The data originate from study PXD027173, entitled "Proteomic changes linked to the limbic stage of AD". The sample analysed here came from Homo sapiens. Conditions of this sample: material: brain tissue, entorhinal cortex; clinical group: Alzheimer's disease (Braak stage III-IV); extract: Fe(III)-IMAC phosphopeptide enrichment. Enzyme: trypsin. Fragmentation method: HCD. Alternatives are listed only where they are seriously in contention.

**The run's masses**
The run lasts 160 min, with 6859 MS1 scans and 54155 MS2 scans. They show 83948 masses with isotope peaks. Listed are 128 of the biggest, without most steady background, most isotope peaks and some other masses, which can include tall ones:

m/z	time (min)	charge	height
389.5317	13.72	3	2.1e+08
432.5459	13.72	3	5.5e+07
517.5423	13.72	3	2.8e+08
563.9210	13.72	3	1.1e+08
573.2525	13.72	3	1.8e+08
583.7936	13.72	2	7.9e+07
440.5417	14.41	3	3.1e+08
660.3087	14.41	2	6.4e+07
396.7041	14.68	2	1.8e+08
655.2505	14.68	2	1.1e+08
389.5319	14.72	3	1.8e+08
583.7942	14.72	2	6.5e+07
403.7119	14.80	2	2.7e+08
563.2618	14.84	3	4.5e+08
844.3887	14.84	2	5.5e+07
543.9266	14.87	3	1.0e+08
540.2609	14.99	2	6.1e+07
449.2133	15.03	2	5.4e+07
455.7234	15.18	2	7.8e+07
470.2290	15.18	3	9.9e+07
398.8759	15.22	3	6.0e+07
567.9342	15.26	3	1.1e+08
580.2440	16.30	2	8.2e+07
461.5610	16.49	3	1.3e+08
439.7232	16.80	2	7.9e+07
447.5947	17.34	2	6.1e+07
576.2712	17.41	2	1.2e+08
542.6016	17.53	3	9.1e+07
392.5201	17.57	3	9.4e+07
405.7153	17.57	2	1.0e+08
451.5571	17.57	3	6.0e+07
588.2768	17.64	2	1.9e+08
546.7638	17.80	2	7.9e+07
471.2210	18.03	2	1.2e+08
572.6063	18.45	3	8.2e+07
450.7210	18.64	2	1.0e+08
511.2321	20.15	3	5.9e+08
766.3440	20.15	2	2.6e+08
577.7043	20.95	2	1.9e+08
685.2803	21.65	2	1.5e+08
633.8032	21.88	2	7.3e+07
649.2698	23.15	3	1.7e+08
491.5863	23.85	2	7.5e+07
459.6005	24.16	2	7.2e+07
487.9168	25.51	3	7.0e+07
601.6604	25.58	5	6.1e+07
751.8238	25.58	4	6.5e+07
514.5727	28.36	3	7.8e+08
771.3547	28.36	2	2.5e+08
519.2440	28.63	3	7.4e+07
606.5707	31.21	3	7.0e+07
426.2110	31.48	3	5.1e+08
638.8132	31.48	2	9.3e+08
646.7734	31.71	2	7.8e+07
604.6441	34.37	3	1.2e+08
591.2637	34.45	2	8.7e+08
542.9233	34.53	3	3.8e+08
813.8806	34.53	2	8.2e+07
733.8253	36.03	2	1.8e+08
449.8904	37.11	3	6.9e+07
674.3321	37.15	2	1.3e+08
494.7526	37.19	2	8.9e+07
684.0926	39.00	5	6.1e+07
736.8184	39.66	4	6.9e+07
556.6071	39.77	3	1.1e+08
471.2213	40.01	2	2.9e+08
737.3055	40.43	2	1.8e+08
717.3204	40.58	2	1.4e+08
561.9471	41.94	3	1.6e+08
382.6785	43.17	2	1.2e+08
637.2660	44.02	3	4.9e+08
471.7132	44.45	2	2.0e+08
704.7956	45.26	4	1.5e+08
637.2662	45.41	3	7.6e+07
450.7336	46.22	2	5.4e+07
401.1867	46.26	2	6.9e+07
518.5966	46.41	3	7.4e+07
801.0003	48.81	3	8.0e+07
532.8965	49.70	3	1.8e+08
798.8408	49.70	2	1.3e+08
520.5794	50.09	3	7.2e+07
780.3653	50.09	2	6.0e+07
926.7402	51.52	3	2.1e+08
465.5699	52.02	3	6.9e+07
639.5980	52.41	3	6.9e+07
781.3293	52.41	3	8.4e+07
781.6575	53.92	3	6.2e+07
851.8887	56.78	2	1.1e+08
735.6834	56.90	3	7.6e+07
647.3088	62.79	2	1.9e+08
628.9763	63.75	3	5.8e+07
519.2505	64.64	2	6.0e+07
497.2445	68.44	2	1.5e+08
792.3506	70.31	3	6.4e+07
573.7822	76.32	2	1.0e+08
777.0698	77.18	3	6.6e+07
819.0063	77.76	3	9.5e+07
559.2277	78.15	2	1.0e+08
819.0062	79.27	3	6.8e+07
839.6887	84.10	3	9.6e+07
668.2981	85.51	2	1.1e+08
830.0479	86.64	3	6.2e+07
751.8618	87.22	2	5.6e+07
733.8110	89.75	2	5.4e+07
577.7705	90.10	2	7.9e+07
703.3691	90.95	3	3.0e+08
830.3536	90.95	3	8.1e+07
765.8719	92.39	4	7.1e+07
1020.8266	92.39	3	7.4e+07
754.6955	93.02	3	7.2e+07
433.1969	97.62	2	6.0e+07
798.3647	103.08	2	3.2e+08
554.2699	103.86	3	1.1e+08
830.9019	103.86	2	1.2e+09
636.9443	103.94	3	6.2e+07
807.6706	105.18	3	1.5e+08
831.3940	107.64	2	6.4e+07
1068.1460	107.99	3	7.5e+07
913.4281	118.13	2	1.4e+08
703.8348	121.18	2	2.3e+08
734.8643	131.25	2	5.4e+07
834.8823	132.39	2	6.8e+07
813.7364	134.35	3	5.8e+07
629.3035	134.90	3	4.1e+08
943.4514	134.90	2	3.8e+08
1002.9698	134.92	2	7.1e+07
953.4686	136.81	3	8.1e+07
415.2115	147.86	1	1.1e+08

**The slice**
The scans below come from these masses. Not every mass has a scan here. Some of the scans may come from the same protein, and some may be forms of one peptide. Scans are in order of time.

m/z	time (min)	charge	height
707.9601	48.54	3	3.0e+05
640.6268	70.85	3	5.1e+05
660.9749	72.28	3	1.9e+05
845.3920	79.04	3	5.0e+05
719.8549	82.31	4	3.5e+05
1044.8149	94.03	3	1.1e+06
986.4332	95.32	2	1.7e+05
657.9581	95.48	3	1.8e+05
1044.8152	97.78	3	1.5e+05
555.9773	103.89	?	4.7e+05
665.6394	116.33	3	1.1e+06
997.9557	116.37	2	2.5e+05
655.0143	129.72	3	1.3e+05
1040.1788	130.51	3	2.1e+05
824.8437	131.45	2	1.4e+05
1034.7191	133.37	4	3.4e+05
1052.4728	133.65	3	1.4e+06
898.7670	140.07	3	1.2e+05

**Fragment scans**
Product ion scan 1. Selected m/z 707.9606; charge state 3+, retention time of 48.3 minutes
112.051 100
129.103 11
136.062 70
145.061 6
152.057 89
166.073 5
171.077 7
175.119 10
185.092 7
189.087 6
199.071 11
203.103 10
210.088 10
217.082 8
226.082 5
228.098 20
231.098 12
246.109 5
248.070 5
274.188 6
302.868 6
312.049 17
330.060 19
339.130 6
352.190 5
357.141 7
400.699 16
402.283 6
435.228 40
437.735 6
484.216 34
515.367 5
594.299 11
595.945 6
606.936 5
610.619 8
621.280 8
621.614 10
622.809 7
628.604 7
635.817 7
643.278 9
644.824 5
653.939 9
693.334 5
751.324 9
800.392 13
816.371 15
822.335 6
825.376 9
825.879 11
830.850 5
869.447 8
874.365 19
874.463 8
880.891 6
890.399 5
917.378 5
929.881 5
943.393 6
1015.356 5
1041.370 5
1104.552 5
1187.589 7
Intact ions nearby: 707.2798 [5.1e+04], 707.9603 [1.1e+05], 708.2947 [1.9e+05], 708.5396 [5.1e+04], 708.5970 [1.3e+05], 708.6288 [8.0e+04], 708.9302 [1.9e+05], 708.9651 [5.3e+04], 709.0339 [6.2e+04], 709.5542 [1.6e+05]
Fragment matches: {"y1": 175.119, "y2": 274.188, "y3": 402.283, "y4": 515.367, "y7": 874.463, "y7^2": 437.735, "y9": 1104.552, "y13^2": 830.850, "y14^2": 874.365, "b2": 145.061, "b3": 246.109, "y10-H3PO4": 1187.589, "y10-H3PO4^2": 594.299, "y11-H3PO4^2": 644.824, "y13-NH3^2": 822.335, "y14-H3PO4^2": 825.376, "y15-H2O^2": 929.881, "b3-H2O": 228.098, "b4-H2O": 357.141, "y14-H3PO4^2+i": 825.879}
Candidates:
1. GSTESC[Carbamidomethyl]NTT[Phospho]TEDEDLKVR [probable, 90%]
2. GSTESC[Carbamidomethyl]NTTT[Phospho]EDEDLKVR [unlikely, 5%]
Positional isomers that this scan does not fully resolve.
Source protein: Isoform 5 of Calcium/calmodulin-dependent protein kinase type II subunit gamma (CAMK2G, Q13555-5)

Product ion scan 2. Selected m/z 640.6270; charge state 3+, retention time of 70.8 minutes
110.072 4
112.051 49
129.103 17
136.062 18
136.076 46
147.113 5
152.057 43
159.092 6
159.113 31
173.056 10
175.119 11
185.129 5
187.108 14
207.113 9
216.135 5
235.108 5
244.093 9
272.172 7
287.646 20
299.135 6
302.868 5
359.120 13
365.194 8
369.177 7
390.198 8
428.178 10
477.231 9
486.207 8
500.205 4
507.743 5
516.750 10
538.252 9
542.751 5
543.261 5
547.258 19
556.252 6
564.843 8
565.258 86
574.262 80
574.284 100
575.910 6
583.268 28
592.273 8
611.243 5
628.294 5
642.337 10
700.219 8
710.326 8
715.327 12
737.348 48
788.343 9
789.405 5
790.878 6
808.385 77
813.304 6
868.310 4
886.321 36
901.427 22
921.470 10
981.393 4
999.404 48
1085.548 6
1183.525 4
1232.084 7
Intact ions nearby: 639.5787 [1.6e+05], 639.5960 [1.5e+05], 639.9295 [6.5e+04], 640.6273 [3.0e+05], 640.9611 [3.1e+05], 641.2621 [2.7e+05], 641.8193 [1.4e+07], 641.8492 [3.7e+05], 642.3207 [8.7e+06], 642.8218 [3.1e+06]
Fragment matches: {"y1": 147.113, "y3": 390.198, "y4": 477.231, "y5": 574.284, "y5^2": 287.646, "y6": 737.348, "y6^2": 369.177, "y7": 808.385, "y8": 921.470, "b2": 187.108, "b8": 886.321, "b9": 999.404, "b9^2": 500.205, "b11": 1183.525, "b11^2": 592.273, "y1-H2O": 129.103, "b8-H3PO4": 788.343, "b8-H2O": 868.310, "b9-H3PO4": 901.427, "b9-H2O": 981.393, "b11-H3PO4": 1085.548, "a2": 159.113, "IA internal": 185.129, "AY-CO internal": 207.113, "KS internal": 216.135, "AY internal": 235.108, "NE internal": 244.093, "PSN internal": 299.135, "PSNE internal": 428.178, "immonium Y": 136.076}
Candidates:
1. SVS[Phospho]KSDSDLIAYPSNEK [possible, 45%]
2. SVSKS[Phospho]DSDLIAYPSNEK [possible, 45%]
3. SVSKSDS[Phospho]DLIAYPSNEK [unlikely, 10%]
Positional isomers that this scan does not fully resolve.
Source protein: Ankyrin repeat and sterile alpha motif domain-containing protein 1B (ANKS1B, Q7Z6G8)

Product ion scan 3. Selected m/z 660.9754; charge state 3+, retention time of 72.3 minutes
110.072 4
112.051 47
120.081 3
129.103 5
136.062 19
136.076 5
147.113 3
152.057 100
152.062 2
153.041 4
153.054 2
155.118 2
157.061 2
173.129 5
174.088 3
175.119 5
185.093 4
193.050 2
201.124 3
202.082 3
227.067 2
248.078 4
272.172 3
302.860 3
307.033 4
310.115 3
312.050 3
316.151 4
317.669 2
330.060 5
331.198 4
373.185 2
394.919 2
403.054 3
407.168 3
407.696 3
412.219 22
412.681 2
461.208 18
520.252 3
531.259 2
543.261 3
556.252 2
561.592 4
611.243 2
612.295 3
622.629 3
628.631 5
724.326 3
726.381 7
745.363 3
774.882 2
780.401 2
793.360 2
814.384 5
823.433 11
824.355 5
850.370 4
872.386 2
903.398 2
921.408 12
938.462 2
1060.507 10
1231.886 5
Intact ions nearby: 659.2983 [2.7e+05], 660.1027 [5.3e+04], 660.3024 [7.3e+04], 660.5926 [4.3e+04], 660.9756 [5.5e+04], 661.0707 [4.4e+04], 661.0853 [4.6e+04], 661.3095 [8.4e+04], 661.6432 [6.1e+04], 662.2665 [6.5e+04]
Fragment matches: {"y1": 147.113, "y7": 824.355, "y7^2": 412.681, "y8": 921.408, "y8^2": 461.208, "b5": 520.252, "b7": 745.363, "b7^2": 373.185, "b10": 1060.507, "y1-H2O": 129.103, "y2-NH3": 201.124, "y7-H3PO4": 726.381, "y8-H3PO4": 823.433, "y8-H2O": 903.398, "y8-H3PO4^2": 412.219, "y9-H3PO4": 938.462, "b8-H2O": 814.384, "b8-H2O^2": 407.696, "HGD internal": 310.115, "SLD internal": 316.151, "PHGD internal": 407.168, "immonium H": 110.072}
Candidates:
1. IPHGDPQSLDPPEVS[Phospho]NAK [probable, 90%]
Source protein: A-type potassium channel modulatory protein DPP6 (DPP6, P42658)

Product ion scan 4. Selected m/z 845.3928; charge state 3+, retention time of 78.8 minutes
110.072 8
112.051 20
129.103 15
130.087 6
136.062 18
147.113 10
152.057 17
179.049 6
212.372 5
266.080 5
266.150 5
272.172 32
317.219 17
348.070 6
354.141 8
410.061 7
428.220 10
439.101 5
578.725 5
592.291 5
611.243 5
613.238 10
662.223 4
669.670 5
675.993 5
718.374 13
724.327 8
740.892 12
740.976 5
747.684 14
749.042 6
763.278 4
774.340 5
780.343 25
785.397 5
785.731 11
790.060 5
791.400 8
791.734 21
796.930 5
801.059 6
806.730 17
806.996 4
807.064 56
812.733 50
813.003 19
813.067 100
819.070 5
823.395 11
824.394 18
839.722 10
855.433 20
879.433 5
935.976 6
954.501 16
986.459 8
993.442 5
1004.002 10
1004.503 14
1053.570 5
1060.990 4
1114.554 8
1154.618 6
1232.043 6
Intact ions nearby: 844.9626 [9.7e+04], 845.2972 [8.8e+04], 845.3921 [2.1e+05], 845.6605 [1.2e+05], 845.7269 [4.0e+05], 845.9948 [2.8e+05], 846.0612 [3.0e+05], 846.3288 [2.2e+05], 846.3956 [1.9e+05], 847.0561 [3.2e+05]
Fragment matches: {"y1": 147.113, "y3": 317.219, "y7": 718.374, "y8": 855.433, "y8^2": 428.220, "y9": 954.501, "y10": 1053.570, "y11": 1154.618, "y14^2": 740.892, "y18^2": 1004.002, "y1-H2O": 129.103, "y1-NH3": 130.087, "precursor-H3PO4^3": 812.733, "precursor-NH3^3": 839.722, "immonium H": 110.072, "precursor-H3PO4^3+i": 813.067, "y18^2+i": 1004.503}
Candidates:
1. S[Phospho]SSSVHLM[Oxidation]EPQTTVVHNATDGIK [unlikely, 35%]
2. SS[Phospho]SSVHLM[Oxidation]EPQTTVVHNATDGIK [unlikely, 20%]
3. SSSS[Phospho]VHLM[Oxidation]EPQTTVVHNATDGIK [unlikely, 20%]
4. SSS[Phospho]SVHLM[Oxidation]EPQTTVVHNATDGIK [unlikely, 15%]
Positional isomers that this scan does not fully resolve.
Source protein: Isoform 5 of Calcium/calmodulin-dependent protein kinase type II subunit gamma (CAMK2G, Q13555-5)

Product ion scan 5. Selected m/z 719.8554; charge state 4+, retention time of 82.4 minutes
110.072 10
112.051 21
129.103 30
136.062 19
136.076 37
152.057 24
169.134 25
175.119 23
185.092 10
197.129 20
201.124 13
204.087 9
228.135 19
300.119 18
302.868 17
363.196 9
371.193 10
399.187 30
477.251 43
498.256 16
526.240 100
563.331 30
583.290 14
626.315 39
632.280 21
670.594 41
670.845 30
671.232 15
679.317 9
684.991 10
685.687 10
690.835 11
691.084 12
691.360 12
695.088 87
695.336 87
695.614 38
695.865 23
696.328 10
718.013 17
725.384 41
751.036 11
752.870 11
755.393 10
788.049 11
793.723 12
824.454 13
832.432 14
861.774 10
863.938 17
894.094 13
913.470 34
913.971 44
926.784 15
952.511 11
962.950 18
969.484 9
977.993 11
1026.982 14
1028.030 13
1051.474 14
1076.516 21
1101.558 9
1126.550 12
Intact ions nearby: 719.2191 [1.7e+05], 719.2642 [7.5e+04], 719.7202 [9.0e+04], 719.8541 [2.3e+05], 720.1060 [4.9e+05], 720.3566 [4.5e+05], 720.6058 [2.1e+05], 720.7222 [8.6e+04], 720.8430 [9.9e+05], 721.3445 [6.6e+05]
Fragment matches: {"y1": 175.119, "y4": 563.331, "y8": 1051.474, "y8^2": 526.240, "y10^2": 632.280, "y11^2": 696.328, "y12^2": 752.870, "y15^2": 962.950, "y16^2": 1026.982, "y16^3": 684.991, "y17^2": 1076.516, "y17^3": 718.013, "y18^3": 751.036, "y19^3": 793.723, "y22^3": 894.094, "y23^4": 695.088, "b2": 197.129, "b4": 399.187, "b5": 498.256, "b6": 626.315, "b7": 725.384, "b8": 824.454, "b9": 952.511, "b16^2": 913.470, "y8-H3PO4^2": 477.251, "y10-H3PO4^2": 583.290, "y14-H3PO4^2": 832.432, "y15-H3PO4^2": 913.971, "y16-H3PO4^2": 977.993, "a2": 169.134, "a4": 371.193, "PS internal": 185.092, "VQ internal": 228.135, "PSD internal": 300.119, "immonium H": 110.072, "immonium Y": 136.076, "y23^4+i": 695.336}
Candidates:
1. VPSDVQVVQYQELKPDPSHS[Phospho]PYKR [likely, 80%]
2. VPSDVQVVQYQELKPDPS[Phospho]HSPYKR [unlikely, 15%]
Positional isomers that this scan does not fully resolve.
Source protein: Multiple C2 and transmembrane domain-containing protein 1 (MCTP1, Q6DN14)

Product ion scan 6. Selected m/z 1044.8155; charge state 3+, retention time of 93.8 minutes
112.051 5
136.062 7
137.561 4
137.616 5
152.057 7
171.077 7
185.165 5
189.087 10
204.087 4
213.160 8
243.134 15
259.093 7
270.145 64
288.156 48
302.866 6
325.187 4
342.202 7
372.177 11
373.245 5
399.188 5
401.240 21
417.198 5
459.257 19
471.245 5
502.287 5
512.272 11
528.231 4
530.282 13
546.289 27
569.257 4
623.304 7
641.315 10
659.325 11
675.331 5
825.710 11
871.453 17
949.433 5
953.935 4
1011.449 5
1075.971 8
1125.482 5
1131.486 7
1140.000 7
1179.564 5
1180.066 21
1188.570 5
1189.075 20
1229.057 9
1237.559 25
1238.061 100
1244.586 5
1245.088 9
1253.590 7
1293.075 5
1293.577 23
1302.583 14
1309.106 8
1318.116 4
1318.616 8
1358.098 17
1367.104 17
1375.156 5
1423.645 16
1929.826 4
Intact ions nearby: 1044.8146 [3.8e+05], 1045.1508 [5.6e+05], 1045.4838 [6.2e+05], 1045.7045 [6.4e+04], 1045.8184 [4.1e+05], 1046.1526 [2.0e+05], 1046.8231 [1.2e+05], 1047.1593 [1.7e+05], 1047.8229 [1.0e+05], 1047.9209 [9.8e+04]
Fragment matches: {"y4": 459.257, "y5": 546.289, "y6": 675.331, "y8": 871.453, "y10": 1125.482, "y22^2": 1237.559, "b2": 189.087, "b3": 288.156, "b4": 401.240, "b5": 530.282, "b6": 659.325, "b20^2": 1131.486, "y22-H3PO4^2": 1188.570, "y23-H2O^2": 1293.075, "y23-NH3^2": 1293.577, "y24-NH3^2": 1358.098, "b2-H2O": 171.077, "b3-H2O": 270.145, "b5-H2O": 512.272, "b6-H2O": 641.315, "b23-H3PO4^2": 1245.088, "a4": 373.245, "a5": 502.287, "VL-CO internal": 185.165, "VL internal": 213.160, "LE internal": 243.134, "EE internal": 259.093, "PVQ internal": 325.187, "VLE internal": 342.202, "LEE internal": 372.177, "VLEE internal": 471.245, "PVQED internal": 569.257}
Candidates:
1. STVLEEPVQEDATQETHISS[Phospho]PVESPSQK [possible, 55%]
2. STVLEEPVQEDATQETHIS[Phospho]SPVESPSQK [unlikely, 35%]
Positional isomers that this scan does not fully resolve.
Source protein: Ankyrin repeat and sterile alpha motif domain-containing protein 1B (ANKS1B, Q7Z6G8)

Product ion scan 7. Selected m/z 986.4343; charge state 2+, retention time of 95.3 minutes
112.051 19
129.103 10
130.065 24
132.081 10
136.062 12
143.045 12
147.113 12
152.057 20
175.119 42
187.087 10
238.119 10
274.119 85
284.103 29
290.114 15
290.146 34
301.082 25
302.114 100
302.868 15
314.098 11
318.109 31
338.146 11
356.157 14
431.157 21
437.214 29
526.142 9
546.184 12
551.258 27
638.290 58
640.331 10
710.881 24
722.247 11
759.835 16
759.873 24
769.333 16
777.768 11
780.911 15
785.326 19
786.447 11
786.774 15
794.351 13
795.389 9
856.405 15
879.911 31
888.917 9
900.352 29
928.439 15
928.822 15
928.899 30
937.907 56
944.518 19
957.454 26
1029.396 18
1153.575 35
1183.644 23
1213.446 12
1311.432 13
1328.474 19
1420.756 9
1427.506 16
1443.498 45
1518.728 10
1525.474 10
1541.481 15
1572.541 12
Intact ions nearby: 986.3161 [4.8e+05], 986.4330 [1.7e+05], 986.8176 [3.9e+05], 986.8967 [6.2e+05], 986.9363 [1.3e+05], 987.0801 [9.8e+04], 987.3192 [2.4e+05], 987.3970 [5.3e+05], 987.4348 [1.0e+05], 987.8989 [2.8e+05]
Fragment matches: {"y1": 147.113, "y9": 786.447, "y11": 944.518, "y14": 1183.644, "y17": 1518.728, "y17^2": 759.873, "y18^2": 795.389, "y1-H2O": 129.103, "y17-H3PO4": 1420.756, "y17-H3PO4^2": 710.881, "b4-H3PO4": 356.157}
Candidates:
1. QS[Phospho]SAPAS[Phospho]PAASAAGLAGQAAK [possible, 50%]
2. QSS[Phospho]APAS[Phospho]PAASAAGLAGQAAK [unlikely, 35%]
Positional isomers that this scan does not fully resolve.
Source protein: Isoform 5 of Calcium/calmodulin-dependent protein kinase type II subunit gamma (CAMK2G, Q13555-5) (or a close relative)

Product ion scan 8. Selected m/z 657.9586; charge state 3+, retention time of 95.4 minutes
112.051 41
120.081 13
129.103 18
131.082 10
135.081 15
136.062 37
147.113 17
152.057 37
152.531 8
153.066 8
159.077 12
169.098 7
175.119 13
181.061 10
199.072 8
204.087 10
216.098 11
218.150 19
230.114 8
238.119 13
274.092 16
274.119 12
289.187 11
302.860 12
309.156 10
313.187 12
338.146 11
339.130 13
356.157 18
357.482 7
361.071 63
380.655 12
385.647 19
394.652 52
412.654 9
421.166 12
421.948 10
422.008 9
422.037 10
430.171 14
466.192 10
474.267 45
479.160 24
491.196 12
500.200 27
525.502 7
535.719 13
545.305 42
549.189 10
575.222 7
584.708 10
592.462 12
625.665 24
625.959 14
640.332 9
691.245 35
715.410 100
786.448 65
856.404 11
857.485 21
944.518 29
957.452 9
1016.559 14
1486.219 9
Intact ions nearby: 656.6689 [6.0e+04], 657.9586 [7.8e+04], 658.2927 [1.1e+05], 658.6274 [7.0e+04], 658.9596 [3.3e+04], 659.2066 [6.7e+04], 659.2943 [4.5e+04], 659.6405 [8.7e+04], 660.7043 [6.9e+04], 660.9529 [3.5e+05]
Fragment matches: {"y1": 147.113, "y2": 218.150, "y3": 289.187, "y5": 474.267, "y6": 545.305, "y8": 715.410, "y9": 786.448, "y10": 857.485, "y11": 944.518, "b2": 216.098, "y1-H2O": 129.103, "b2-NH3": 199.072, "b4-H3PO4": 356.157, "b7-H3PO4": 691.245, "AAS internal": 230.114, "AAGL internal": 313.187, "PAS[Phospho]PAA internal": 575.222}
Candidates:
1. QSS[Phospho]APAS[Phospho]PAASAAGLAGQAAK [confident, 98%]
Source protein: Isoform 5 of Calcium/calmodulin-dependent protein kinase type II subunit gamma (CAMK2G, Q13555-5) (or a close relative)

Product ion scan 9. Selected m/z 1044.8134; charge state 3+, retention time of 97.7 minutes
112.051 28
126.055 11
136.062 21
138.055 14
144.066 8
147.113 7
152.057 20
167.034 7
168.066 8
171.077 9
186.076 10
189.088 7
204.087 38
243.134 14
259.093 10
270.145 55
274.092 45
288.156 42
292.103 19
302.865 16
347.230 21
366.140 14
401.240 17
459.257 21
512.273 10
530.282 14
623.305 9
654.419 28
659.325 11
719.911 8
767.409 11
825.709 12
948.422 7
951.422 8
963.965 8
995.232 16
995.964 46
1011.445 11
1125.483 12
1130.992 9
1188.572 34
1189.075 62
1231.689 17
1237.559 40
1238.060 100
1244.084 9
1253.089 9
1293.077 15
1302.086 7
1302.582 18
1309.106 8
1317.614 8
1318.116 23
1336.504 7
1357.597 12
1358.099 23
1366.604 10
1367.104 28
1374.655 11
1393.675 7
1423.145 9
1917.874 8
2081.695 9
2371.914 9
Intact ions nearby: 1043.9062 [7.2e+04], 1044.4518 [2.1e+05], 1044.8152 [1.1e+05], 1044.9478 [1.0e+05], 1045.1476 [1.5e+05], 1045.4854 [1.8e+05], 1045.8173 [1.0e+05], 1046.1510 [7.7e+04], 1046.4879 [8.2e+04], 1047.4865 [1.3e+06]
Fragment matches: {"y1": 147.113, "y4": 459.257, "y8": 951.422, "y10": 1125.483, "y22^2": 1237.559, "y23^2": 1302.086, "y24^2": 1366.604, "y25^2": 1423.145, "b2": 189.088, "b3": 288.156, "b4": 401.240, "b5": 530.282, "b6": 659.325, "y20-NH3^2": 1130.992, "y22-H3PO4^2": 1188.572, "y23-H3PO4^2": 1253.089, "y23-H2O^2": 1293.077, "y24-H3PO4^2": 1317.614, "y24-NH3^2": 1358.099, "b2-H2O": 171.077, "b3-H2O": 270.145, "b5-H2O": 512.273, "b18-NH3^2": 995.964, "y22-H3PO4^2+i": 1189.075, "y22^2+i": 1238.060, "y23^2+i": 1302.582, "y24-H3PO4^2+i": 1318.116, "y24^2+i": 1367.104}
Candidates:
1. STVLEEPVQEDATQETHISSPVES[Phospho]PSQK [likely, 80%]
2. none of these [unlikely, 20%]
Source protein: Ankyrin repeat and sterile alpha motif domain-containing protein 1B (ANKS1B, Q7Z6G8), if the peptide is right

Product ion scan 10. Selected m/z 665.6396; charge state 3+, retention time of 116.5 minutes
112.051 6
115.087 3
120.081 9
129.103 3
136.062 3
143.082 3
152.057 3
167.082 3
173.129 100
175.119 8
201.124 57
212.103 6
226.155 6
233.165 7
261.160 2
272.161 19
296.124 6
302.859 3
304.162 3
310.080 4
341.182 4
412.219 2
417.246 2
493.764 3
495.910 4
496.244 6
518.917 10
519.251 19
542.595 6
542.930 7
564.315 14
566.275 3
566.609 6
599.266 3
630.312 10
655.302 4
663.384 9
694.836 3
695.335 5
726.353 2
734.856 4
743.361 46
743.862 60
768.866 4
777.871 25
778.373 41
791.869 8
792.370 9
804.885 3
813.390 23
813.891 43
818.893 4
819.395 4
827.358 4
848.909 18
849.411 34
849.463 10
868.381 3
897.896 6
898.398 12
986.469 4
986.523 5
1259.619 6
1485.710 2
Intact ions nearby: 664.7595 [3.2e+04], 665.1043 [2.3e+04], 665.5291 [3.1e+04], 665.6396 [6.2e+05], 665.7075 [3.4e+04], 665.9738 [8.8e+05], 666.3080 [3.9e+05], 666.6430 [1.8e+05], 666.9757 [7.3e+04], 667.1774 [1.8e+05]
Fragment matches: {"y1": 175.119, "y11^2": 655.302, "b2": 261.160, "y7-H3PO4": 726.353, "y9-H3PO4": 986.469, "y14-H3PO4^2": 818.893, "b8-NH3^2": 496.244, "a2": 233.165, "immonium F": 120.081, "y14-H3PO4^2+i": 819.395}
Candidates:
1. LFDYFPKPYPNS[Phospho]EAAR [probable, 85%]
2. none of these [unlikely, 15%]
Source protein: Cytochrome c1, heme protein, mitochondrial (CYC1, P08574)

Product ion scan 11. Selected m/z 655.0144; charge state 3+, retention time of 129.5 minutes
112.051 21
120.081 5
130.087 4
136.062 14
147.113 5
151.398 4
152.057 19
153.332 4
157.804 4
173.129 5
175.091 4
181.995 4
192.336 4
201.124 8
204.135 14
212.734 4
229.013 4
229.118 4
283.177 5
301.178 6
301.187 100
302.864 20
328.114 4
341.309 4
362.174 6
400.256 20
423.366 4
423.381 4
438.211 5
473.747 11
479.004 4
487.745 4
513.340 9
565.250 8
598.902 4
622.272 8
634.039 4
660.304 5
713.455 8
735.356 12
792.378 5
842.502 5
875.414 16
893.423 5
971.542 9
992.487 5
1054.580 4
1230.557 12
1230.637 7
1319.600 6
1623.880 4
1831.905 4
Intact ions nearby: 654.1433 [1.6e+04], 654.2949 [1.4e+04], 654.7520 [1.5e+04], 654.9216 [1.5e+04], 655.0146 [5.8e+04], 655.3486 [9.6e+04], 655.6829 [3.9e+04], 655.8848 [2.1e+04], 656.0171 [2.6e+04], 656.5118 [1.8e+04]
Fragment matches: {"y1": 147.113, "y2": 204.135, "y3": 301.187, "y4": 400.256, "y5": 513.340, "y7": 713.455, "y8": 842.502, "y9": 971.542, "b5": 565.250, "b6": 622.272, "b7": 735.356, "b8": 792.378, "b9": 893.423, "b10": 992.487, "y1-NH3": 130.087, "y3-H2O": 283.177, "b9-H2O": 875.414, "b9-H2O^2": 438.211, "b10-H2O^2": 487.745, "b13-H2O": 1319.600, "b13-H2O^2": 660.304, "TV-CO internal": 173.129, "TV internal": 201.124, "VE internal": 229.118}
Candidates:
1. RGS[Phospho]AIGIGTVEESLIVPGK [confident, 99%]
Source protein: Isoform 2 of Rap1 GTPase-activating protein 1 (RAP1GAP, P47736-2)

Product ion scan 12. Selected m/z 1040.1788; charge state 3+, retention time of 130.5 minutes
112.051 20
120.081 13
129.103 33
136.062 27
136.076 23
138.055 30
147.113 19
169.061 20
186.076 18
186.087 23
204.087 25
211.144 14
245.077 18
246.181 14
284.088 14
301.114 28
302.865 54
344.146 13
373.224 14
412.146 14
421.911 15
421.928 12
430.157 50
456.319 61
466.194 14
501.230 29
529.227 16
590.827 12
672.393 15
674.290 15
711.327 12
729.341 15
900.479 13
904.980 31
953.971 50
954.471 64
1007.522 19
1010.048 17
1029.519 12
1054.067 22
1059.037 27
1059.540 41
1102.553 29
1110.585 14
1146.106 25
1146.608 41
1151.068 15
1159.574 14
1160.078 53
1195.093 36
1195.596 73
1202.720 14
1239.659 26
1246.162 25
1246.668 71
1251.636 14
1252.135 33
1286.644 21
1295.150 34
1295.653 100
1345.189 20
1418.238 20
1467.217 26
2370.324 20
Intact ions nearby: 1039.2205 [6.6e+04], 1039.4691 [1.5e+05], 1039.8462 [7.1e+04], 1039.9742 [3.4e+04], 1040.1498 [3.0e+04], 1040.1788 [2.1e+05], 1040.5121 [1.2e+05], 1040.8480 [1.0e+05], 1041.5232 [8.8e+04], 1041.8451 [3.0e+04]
Fragment matches: {"y1": 147.113, "y2": 246.181, "y4": 456.319, "y6": 672.393, "y8": 900.479, "y9": 1029.519, "y11": 1239.659, "y16^2": 953.971, "y18^2": 1059.037, "y19^2": 1102.553, "y20^2": 1159.574, "y21^2": 1195.093, "y22^2": 1251.636, "y23^2": 1295.150, "b2": 186.087, "b3": 301.114, "b4": 430.157, "b5": 529.227, "b7": 729.341, "y1-H2O": 129.103, "y16-H3PO4^2": 904.980, "y18-H3PO4^2": 1010.048, "y20-H3PO4^2": 1110.585, "y20-NH3^2": 1151.068, "y21-H3PO4^2": 1146.106, "y23-H3PO4^2": 1246.162, "y23-NH3^2": 1286.644, "b2-NH3": 169.061, "b3-NH3": 284.088, "b4-H2O": 412.146, "b7-H2O": 711.327, "a5": 501.230, "PL internal": 211.144, "DE internal": 245.077, "DEV internal": 344.146, "PFK internal": 373.224, "immonium F": 120.081, "y16^2+i": 954.471, "y18^2+i": 1059.540, "y21-H3PO4^2+i": 1146.608, "y20^2+i": 1160.078, "y21^2+i": 1195.596, "y23-H3PO4^2+i": 1246.668, "y22^2+i": 1252.135, "y23^2+i": 1295.653}
Candidates:
1. GQDEVSLANSPLPFKQS[Phospho]PIENNSEPLVK via the M+1 peak [confident, 99%]
Source protein: Ankyrin repeat and sterile alpha motif domain-containing protein 1B (ANKS1B, Q7Z6G8)

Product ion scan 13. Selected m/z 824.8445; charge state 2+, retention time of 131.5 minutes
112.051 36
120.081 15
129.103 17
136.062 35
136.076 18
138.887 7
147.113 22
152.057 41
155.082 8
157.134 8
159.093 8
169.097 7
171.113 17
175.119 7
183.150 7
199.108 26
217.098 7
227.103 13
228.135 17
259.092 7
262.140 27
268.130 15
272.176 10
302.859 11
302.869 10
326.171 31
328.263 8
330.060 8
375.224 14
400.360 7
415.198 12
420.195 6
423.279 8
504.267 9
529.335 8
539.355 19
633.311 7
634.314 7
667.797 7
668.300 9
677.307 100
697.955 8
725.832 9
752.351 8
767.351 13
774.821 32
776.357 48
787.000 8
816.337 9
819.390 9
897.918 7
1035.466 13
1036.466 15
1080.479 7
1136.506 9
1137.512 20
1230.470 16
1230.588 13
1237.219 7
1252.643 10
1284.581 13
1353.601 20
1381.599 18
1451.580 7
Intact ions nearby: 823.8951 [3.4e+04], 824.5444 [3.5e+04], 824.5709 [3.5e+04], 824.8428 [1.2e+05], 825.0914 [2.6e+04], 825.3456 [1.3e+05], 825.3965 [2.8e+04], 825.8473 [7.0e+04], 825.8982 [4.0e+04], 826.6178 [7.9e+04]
Fragment matches: {"y1": 147.113, "y2": 262.140, "y3": 375.224, "y4": 504.267, "y5": 633.311, "y6": 819.390, "y8": 1035.466, "y9": 1136.506, "b2": 199.108, "y1-H2O": 129.103, "b3-H3PO4": 268.130, "b4-H3PO4": 415.198, "a2": 171.113, "precursor-NH3^2": 816.337, "immonium F": 120.081, "immonium W": 159.093, "y8+i": 1036.466}
Candidates:
1. TPS[Phospho]FTSEWEEIDK [probable, 95%]
Source protein: Ankyrin repeat and sterile alpha motif domain-containing protein 1B (ANKS1B, Q7Z6G8)

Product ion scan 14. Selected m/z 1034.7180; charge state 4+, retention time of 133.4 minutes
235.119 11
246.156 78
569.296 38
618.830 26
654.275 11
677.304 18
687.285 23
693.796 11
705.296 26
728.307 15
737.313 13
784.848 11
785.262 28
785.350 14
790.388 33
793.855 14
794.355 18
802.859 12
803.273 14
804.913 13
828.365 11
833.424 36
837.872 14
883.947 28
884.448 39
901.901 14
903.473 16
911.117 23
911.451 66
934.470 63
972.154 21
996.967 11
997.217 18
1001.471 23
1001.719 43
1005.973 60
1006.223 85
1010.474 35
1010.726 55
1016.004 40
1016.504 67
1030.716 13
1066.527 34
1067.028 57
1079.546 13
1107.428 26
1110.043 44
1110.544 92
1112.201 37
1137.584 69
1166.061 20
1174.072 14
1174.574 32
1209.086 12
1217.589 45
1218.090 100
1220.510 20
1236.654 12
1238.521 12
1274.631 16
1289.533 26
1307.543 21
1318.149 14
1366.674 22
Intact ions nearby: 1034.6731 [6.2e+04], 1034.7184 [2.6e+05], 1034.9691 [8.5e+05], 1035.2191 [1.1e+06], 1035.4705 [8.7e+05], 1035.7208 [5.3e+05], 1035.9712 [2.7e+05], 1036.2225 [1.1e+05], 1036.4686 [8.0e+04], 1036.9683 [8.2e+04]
Fragment matches: {"y2": 246.156, "y6": 677.304, "y7": 790.388, "y8": 903.473, "y10": 1137.584, "y10^2": 569.296, "y11": 1236.654, "y11^2": 618.830, "y15^2": 804.913, "y16^2": 833.424, "y17^2": 883.947, "y18^2": 934.470, "y19^2": 1016.004, "y20^2": 1066.527, "y21^2": 1110.043, "y22^2": 1174.072, "y23^2": 1217.589, "y26^3": 911.117, "b7": 803.273, "b11": 1238.521, "b7-H3PO4": 705.296, "b7-H2O": 785.262, "b10-H2O": 1107.428, "b11-H2O": 1220.510, "b12-H3PO4": 1307.543, "b12-H3PO4^2": 654.275, "b15-H3PO4^2": 802.859, "PH internal": 235.119, "y17^2+i": 884.448, "y26^3+i": 911.451, "y19^2+i": 1016.504, "y20^2+i": 1067.028, "y21^2+i": 1110.544, "y22^2+i": 1174.574, "y23^2+i": 1218.090}
Candidates:
1. EPS[Phospho]GNHTPPQLS[Phospho]PSLSQSTYTTGGSLDVPHIIMQGDAR [possible, 60%]
2. EPSGNHT[Phospho]PPQLS[Phospho]PSLSQSTYTTGGSLDVPHIIMQGDAR [unlikely, 20%]
3. EPS[Phospho]GNHT[Phospho]PPQLSPSLSQSTYTTGGSLDVPHIIMQGDAR [unlikely, 5%]
4. none of these [unlikely, 15%]
Positional isomers that this scan does not fully resolve.
Source protein: Ankyrin repeat and sterile alpha motif domain-containing protein 1B (ANKS1B, Q7Z6G8)

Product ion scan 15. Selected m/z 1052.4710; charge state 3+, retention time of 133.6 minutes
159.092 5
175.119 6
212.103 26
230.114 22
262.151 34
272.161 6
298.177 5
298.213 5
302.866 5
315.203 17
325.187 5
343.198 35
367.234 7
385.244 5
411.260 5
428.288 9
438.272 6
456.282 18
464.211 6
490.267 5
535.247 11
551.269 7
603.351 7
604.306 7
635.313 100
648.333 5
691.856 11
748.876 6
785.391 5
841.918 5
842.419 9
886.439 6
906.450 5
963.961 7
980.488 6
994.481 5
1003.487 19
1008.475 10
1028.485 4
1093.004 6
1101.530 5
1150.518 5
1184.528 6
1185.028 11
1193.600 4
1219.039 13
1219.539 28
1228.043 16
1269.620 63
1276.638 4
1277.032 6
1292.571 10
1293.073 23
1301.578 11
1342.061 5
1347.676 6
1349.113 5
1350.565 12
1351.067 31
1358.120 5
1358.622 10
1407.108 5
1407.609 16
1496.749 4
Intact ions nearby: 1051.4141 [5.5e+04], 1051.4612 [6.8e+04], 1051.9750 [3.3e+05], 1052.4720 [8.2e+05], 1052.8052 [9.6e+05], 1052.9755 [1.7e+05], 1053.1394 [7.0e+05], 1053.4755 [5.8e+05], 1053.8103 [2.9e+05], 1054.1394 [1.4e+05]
Fragment matches: {"y1": 175.119, "y2": 262.151, "y4": 464.211, "y5": 535.247, "y6": 648.333, "y7": 785.391, "y8": 886.439, "y10": 1101.530, "y10^2": 551.269, "y12": 1269.620, "y12^2": 635.313, "y13^2": 691.856, "y14": 1496.749, "y14^2": 748.876, "y15^2": 841.918, "y22^2": 1277.032, "y23^2": 1350.565, "y24^2": 1407.108, "b3": 230.114, "b4": 343.198, "b5": 456.282, "b6": 603.351, "y21-H3PO4^2": 1184.528, "y22-H3PO4^2": 1228.043, "y23-H3PO4^2": 1301.578, "y23-NH3^2": 1342.061, "y24-H3PO4^2": 1358.120, "b3-H2O": 212.103, "b4-H2O": 325.187, "b5-H2O": 438.272, "a4": 315.203, "a5": 428.288, "SAL internal": 272.161, "ALL internal": 298.213, "SALL internal": 385.244, "immonium W": 159.092, "y15^2+i": 842.419, "y21-H3PO4^2+i": 1185.028, "y23^2+i": 1351.067, "y24-H3PO4^2+i": 1358.622, "y24^2+i": 1407.609}
Candidates:
1. ASALLFSS[Phospho]DEEDQWNIPASQTHLASDSR [probable, 95%]
Source protein: WASH complex subunit 2A (WASHC2A, Q641Q2) (or a close relative)

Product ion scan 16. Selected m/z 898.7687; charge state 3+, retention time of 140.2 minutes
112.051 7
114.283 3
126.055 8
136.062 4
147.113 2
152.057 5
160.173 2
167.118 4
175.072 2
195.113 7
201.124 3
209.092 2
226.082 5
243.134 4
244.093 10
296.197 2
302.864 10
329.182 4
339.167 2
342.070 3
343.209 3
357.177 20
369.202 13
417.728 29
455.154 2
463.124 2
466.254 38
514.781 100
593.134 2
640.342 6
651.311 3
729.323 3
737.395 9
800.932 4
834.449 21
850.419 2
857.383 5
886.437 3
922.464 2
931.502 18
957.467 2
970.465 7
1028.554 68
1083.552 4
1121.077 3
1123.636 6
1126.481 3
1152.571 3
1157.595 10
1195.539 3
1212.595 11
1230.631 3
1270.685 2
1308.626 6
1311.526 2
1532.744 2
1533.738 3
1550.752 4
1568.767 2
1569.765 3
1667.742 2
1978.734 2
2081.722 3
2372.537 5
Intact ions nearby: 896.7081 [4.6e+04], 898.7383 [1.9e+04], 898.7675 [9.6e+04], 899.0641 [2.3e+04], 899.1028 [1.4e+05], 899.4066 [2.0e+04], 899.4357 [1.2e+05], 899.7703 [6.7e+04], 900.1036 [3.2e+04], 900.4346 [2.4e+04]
Fragment matches: {"y3": 343.209, "y6": 640.342, "y7": 737.395, "y7^2": 369.202, "y8": 834.449, "y8^2": 417.728, "y9": 931.502, "y9^2": 466.254, "y10": 1028.554, "y10^2": 514.781, "y11": 1157.595, "y12": 1270.685, "b2": 175.072, "b3": 342.070, "b4": 455.154, "b12": 1311.526, "b3-H3PO4": 244.093, "b4-H3PO4": 357.177, "b15-H3PO4": 1568.767, "PP-CO internal": 167.118, "PP internal": 195.113, "LE internal": 243.134, "b15-H3PO4+i": 1569.765}
Candidates:
1. SSS[Phospho]LPGTAC[Carbamidomethyl]LEQLLEPPPPPAEPAR [likely, 75%]
2. S[Phospho]SSLPGTAC[Carbamidomethyl]LEQLLEPPPPPAEPAR [unlikely, 15%]
3. SS[Phospho]SLPGTAC[Carbamidomethyl]LEQLLEPPPPPAEPAR [unlikely, 5%]
Positional isomers that this scan does not fully resolve.
Source protein: Multiple C2 and transmembrane domain-containing protein 1 (MCTP1, Q6DN14)

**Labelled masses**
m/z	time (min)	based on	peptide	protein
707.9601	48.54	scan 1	GSTESC[Carbamidomethyl]NTT[Phospho]TEDEDLKVR (site uncertain)	CAMK2G
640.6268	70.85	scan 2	SVS[Phospho]KSDSDLIAYPSNEK (site uncertain)	ANKS1B
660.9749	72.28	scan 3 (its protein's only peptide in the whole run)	IPHGDPQSLDPPEVS[Phospho]NAK	DPP6 (rests on one peptide)
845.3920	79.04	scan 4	S[Phospho]SSSVHLM[Oxidation]EPQTTVVHNATDGIK (site uncertain)	CAMK2G
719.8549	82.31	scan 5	VPSDVQVVQYQELKPDPSHS[Phospho]PYKR (site uncertain)	MCTP1
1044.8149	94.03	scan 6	STVLEEPVQEDATQETHISS[Phospho]PVESPSQK (site uncertain)	ANKS1B
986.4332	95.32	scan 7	QS[Phospho]SAPAS[Phospho]PAASAAGLAGQAAK (site uncertain)	CAMK2G (or a close relative)
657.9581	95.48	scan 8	QSS[Phospho]APAS[Phospho]PAASAAGLAGQAAK	CAMK2G (or a close relative)
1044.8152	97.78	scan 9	STVLEEPVQEDATQETHISSPVES[Phospho]PSQK (uncertain)	ANKS1B, if the peptide is right
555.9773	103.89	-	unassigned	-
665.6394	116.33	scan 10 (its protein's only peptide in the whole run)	LFDYFPKPYPNS[Phospho]EAAR	CYC1 (rests on one peptide)
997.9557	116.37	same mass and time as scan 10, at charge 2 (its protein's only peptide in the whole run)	LFDYFPKPYPNS[Phospho]EAAR	CYC1 (rests on one peptide)
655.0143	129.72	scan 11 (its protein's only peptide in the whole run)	RGS[Phospho]AIGIGTVEESLIVPGK	RAP1GAP (rests on one peptide)
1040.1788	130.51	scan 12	GQDEVSLANSPLPFKQS[Phospho]PIENNSEPLVK via the M+1 peak	ANKS1B
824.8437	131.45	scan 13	TPS[Phospho]FTSEWEEIDK	ANKS1B
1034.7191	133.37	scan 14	EPS[Phospho]GNHTPPQLS[Phospho]PSLSQSTYTTGGSLDVPHIIMQGDAR (site uncertain)	ANKS1B
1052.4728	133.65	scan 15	ASALLFSS[Phospho]DEEDQWNIPASQTHLASDSR	WASHC2A (or a close relative)
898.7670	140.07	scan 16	SSS[Phospho]LPGTAC[Carbamidomethyl]LEQLLEPPPPPAEPAR (site uncertain)	MCTP1

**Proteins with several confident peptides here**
- Scans 1, 4, 7 and 8: 3 peptides of Isoform 5 of Calcium/calmodulin-dependent protein kinase type II subunit gamma (CAMK2G, Q13555-5). These scans cover residues 319-339 and 355-395 of its 527 residues. 1 of the peptides could also come from a close relative.
- Scans 2, 6, 12, 13 and 14: 5 peptides of Ankyrin repeat and sterile alpha motif domain-containing protein 1B (ANKS1B, Q7Z6G8). These scans cover residues 291-318, 635-662, 734-750, 773-785 and 963-1000 of its 1248 residues. Scan 9 may belong here too.
- Scans 5 and 16: 2 peptides of Multiple C2 and transmembrane domain-containing protein 1 (MCTP1, Q6DN14). These scans cover residues 198-222 and 970-993 of its 999 residues.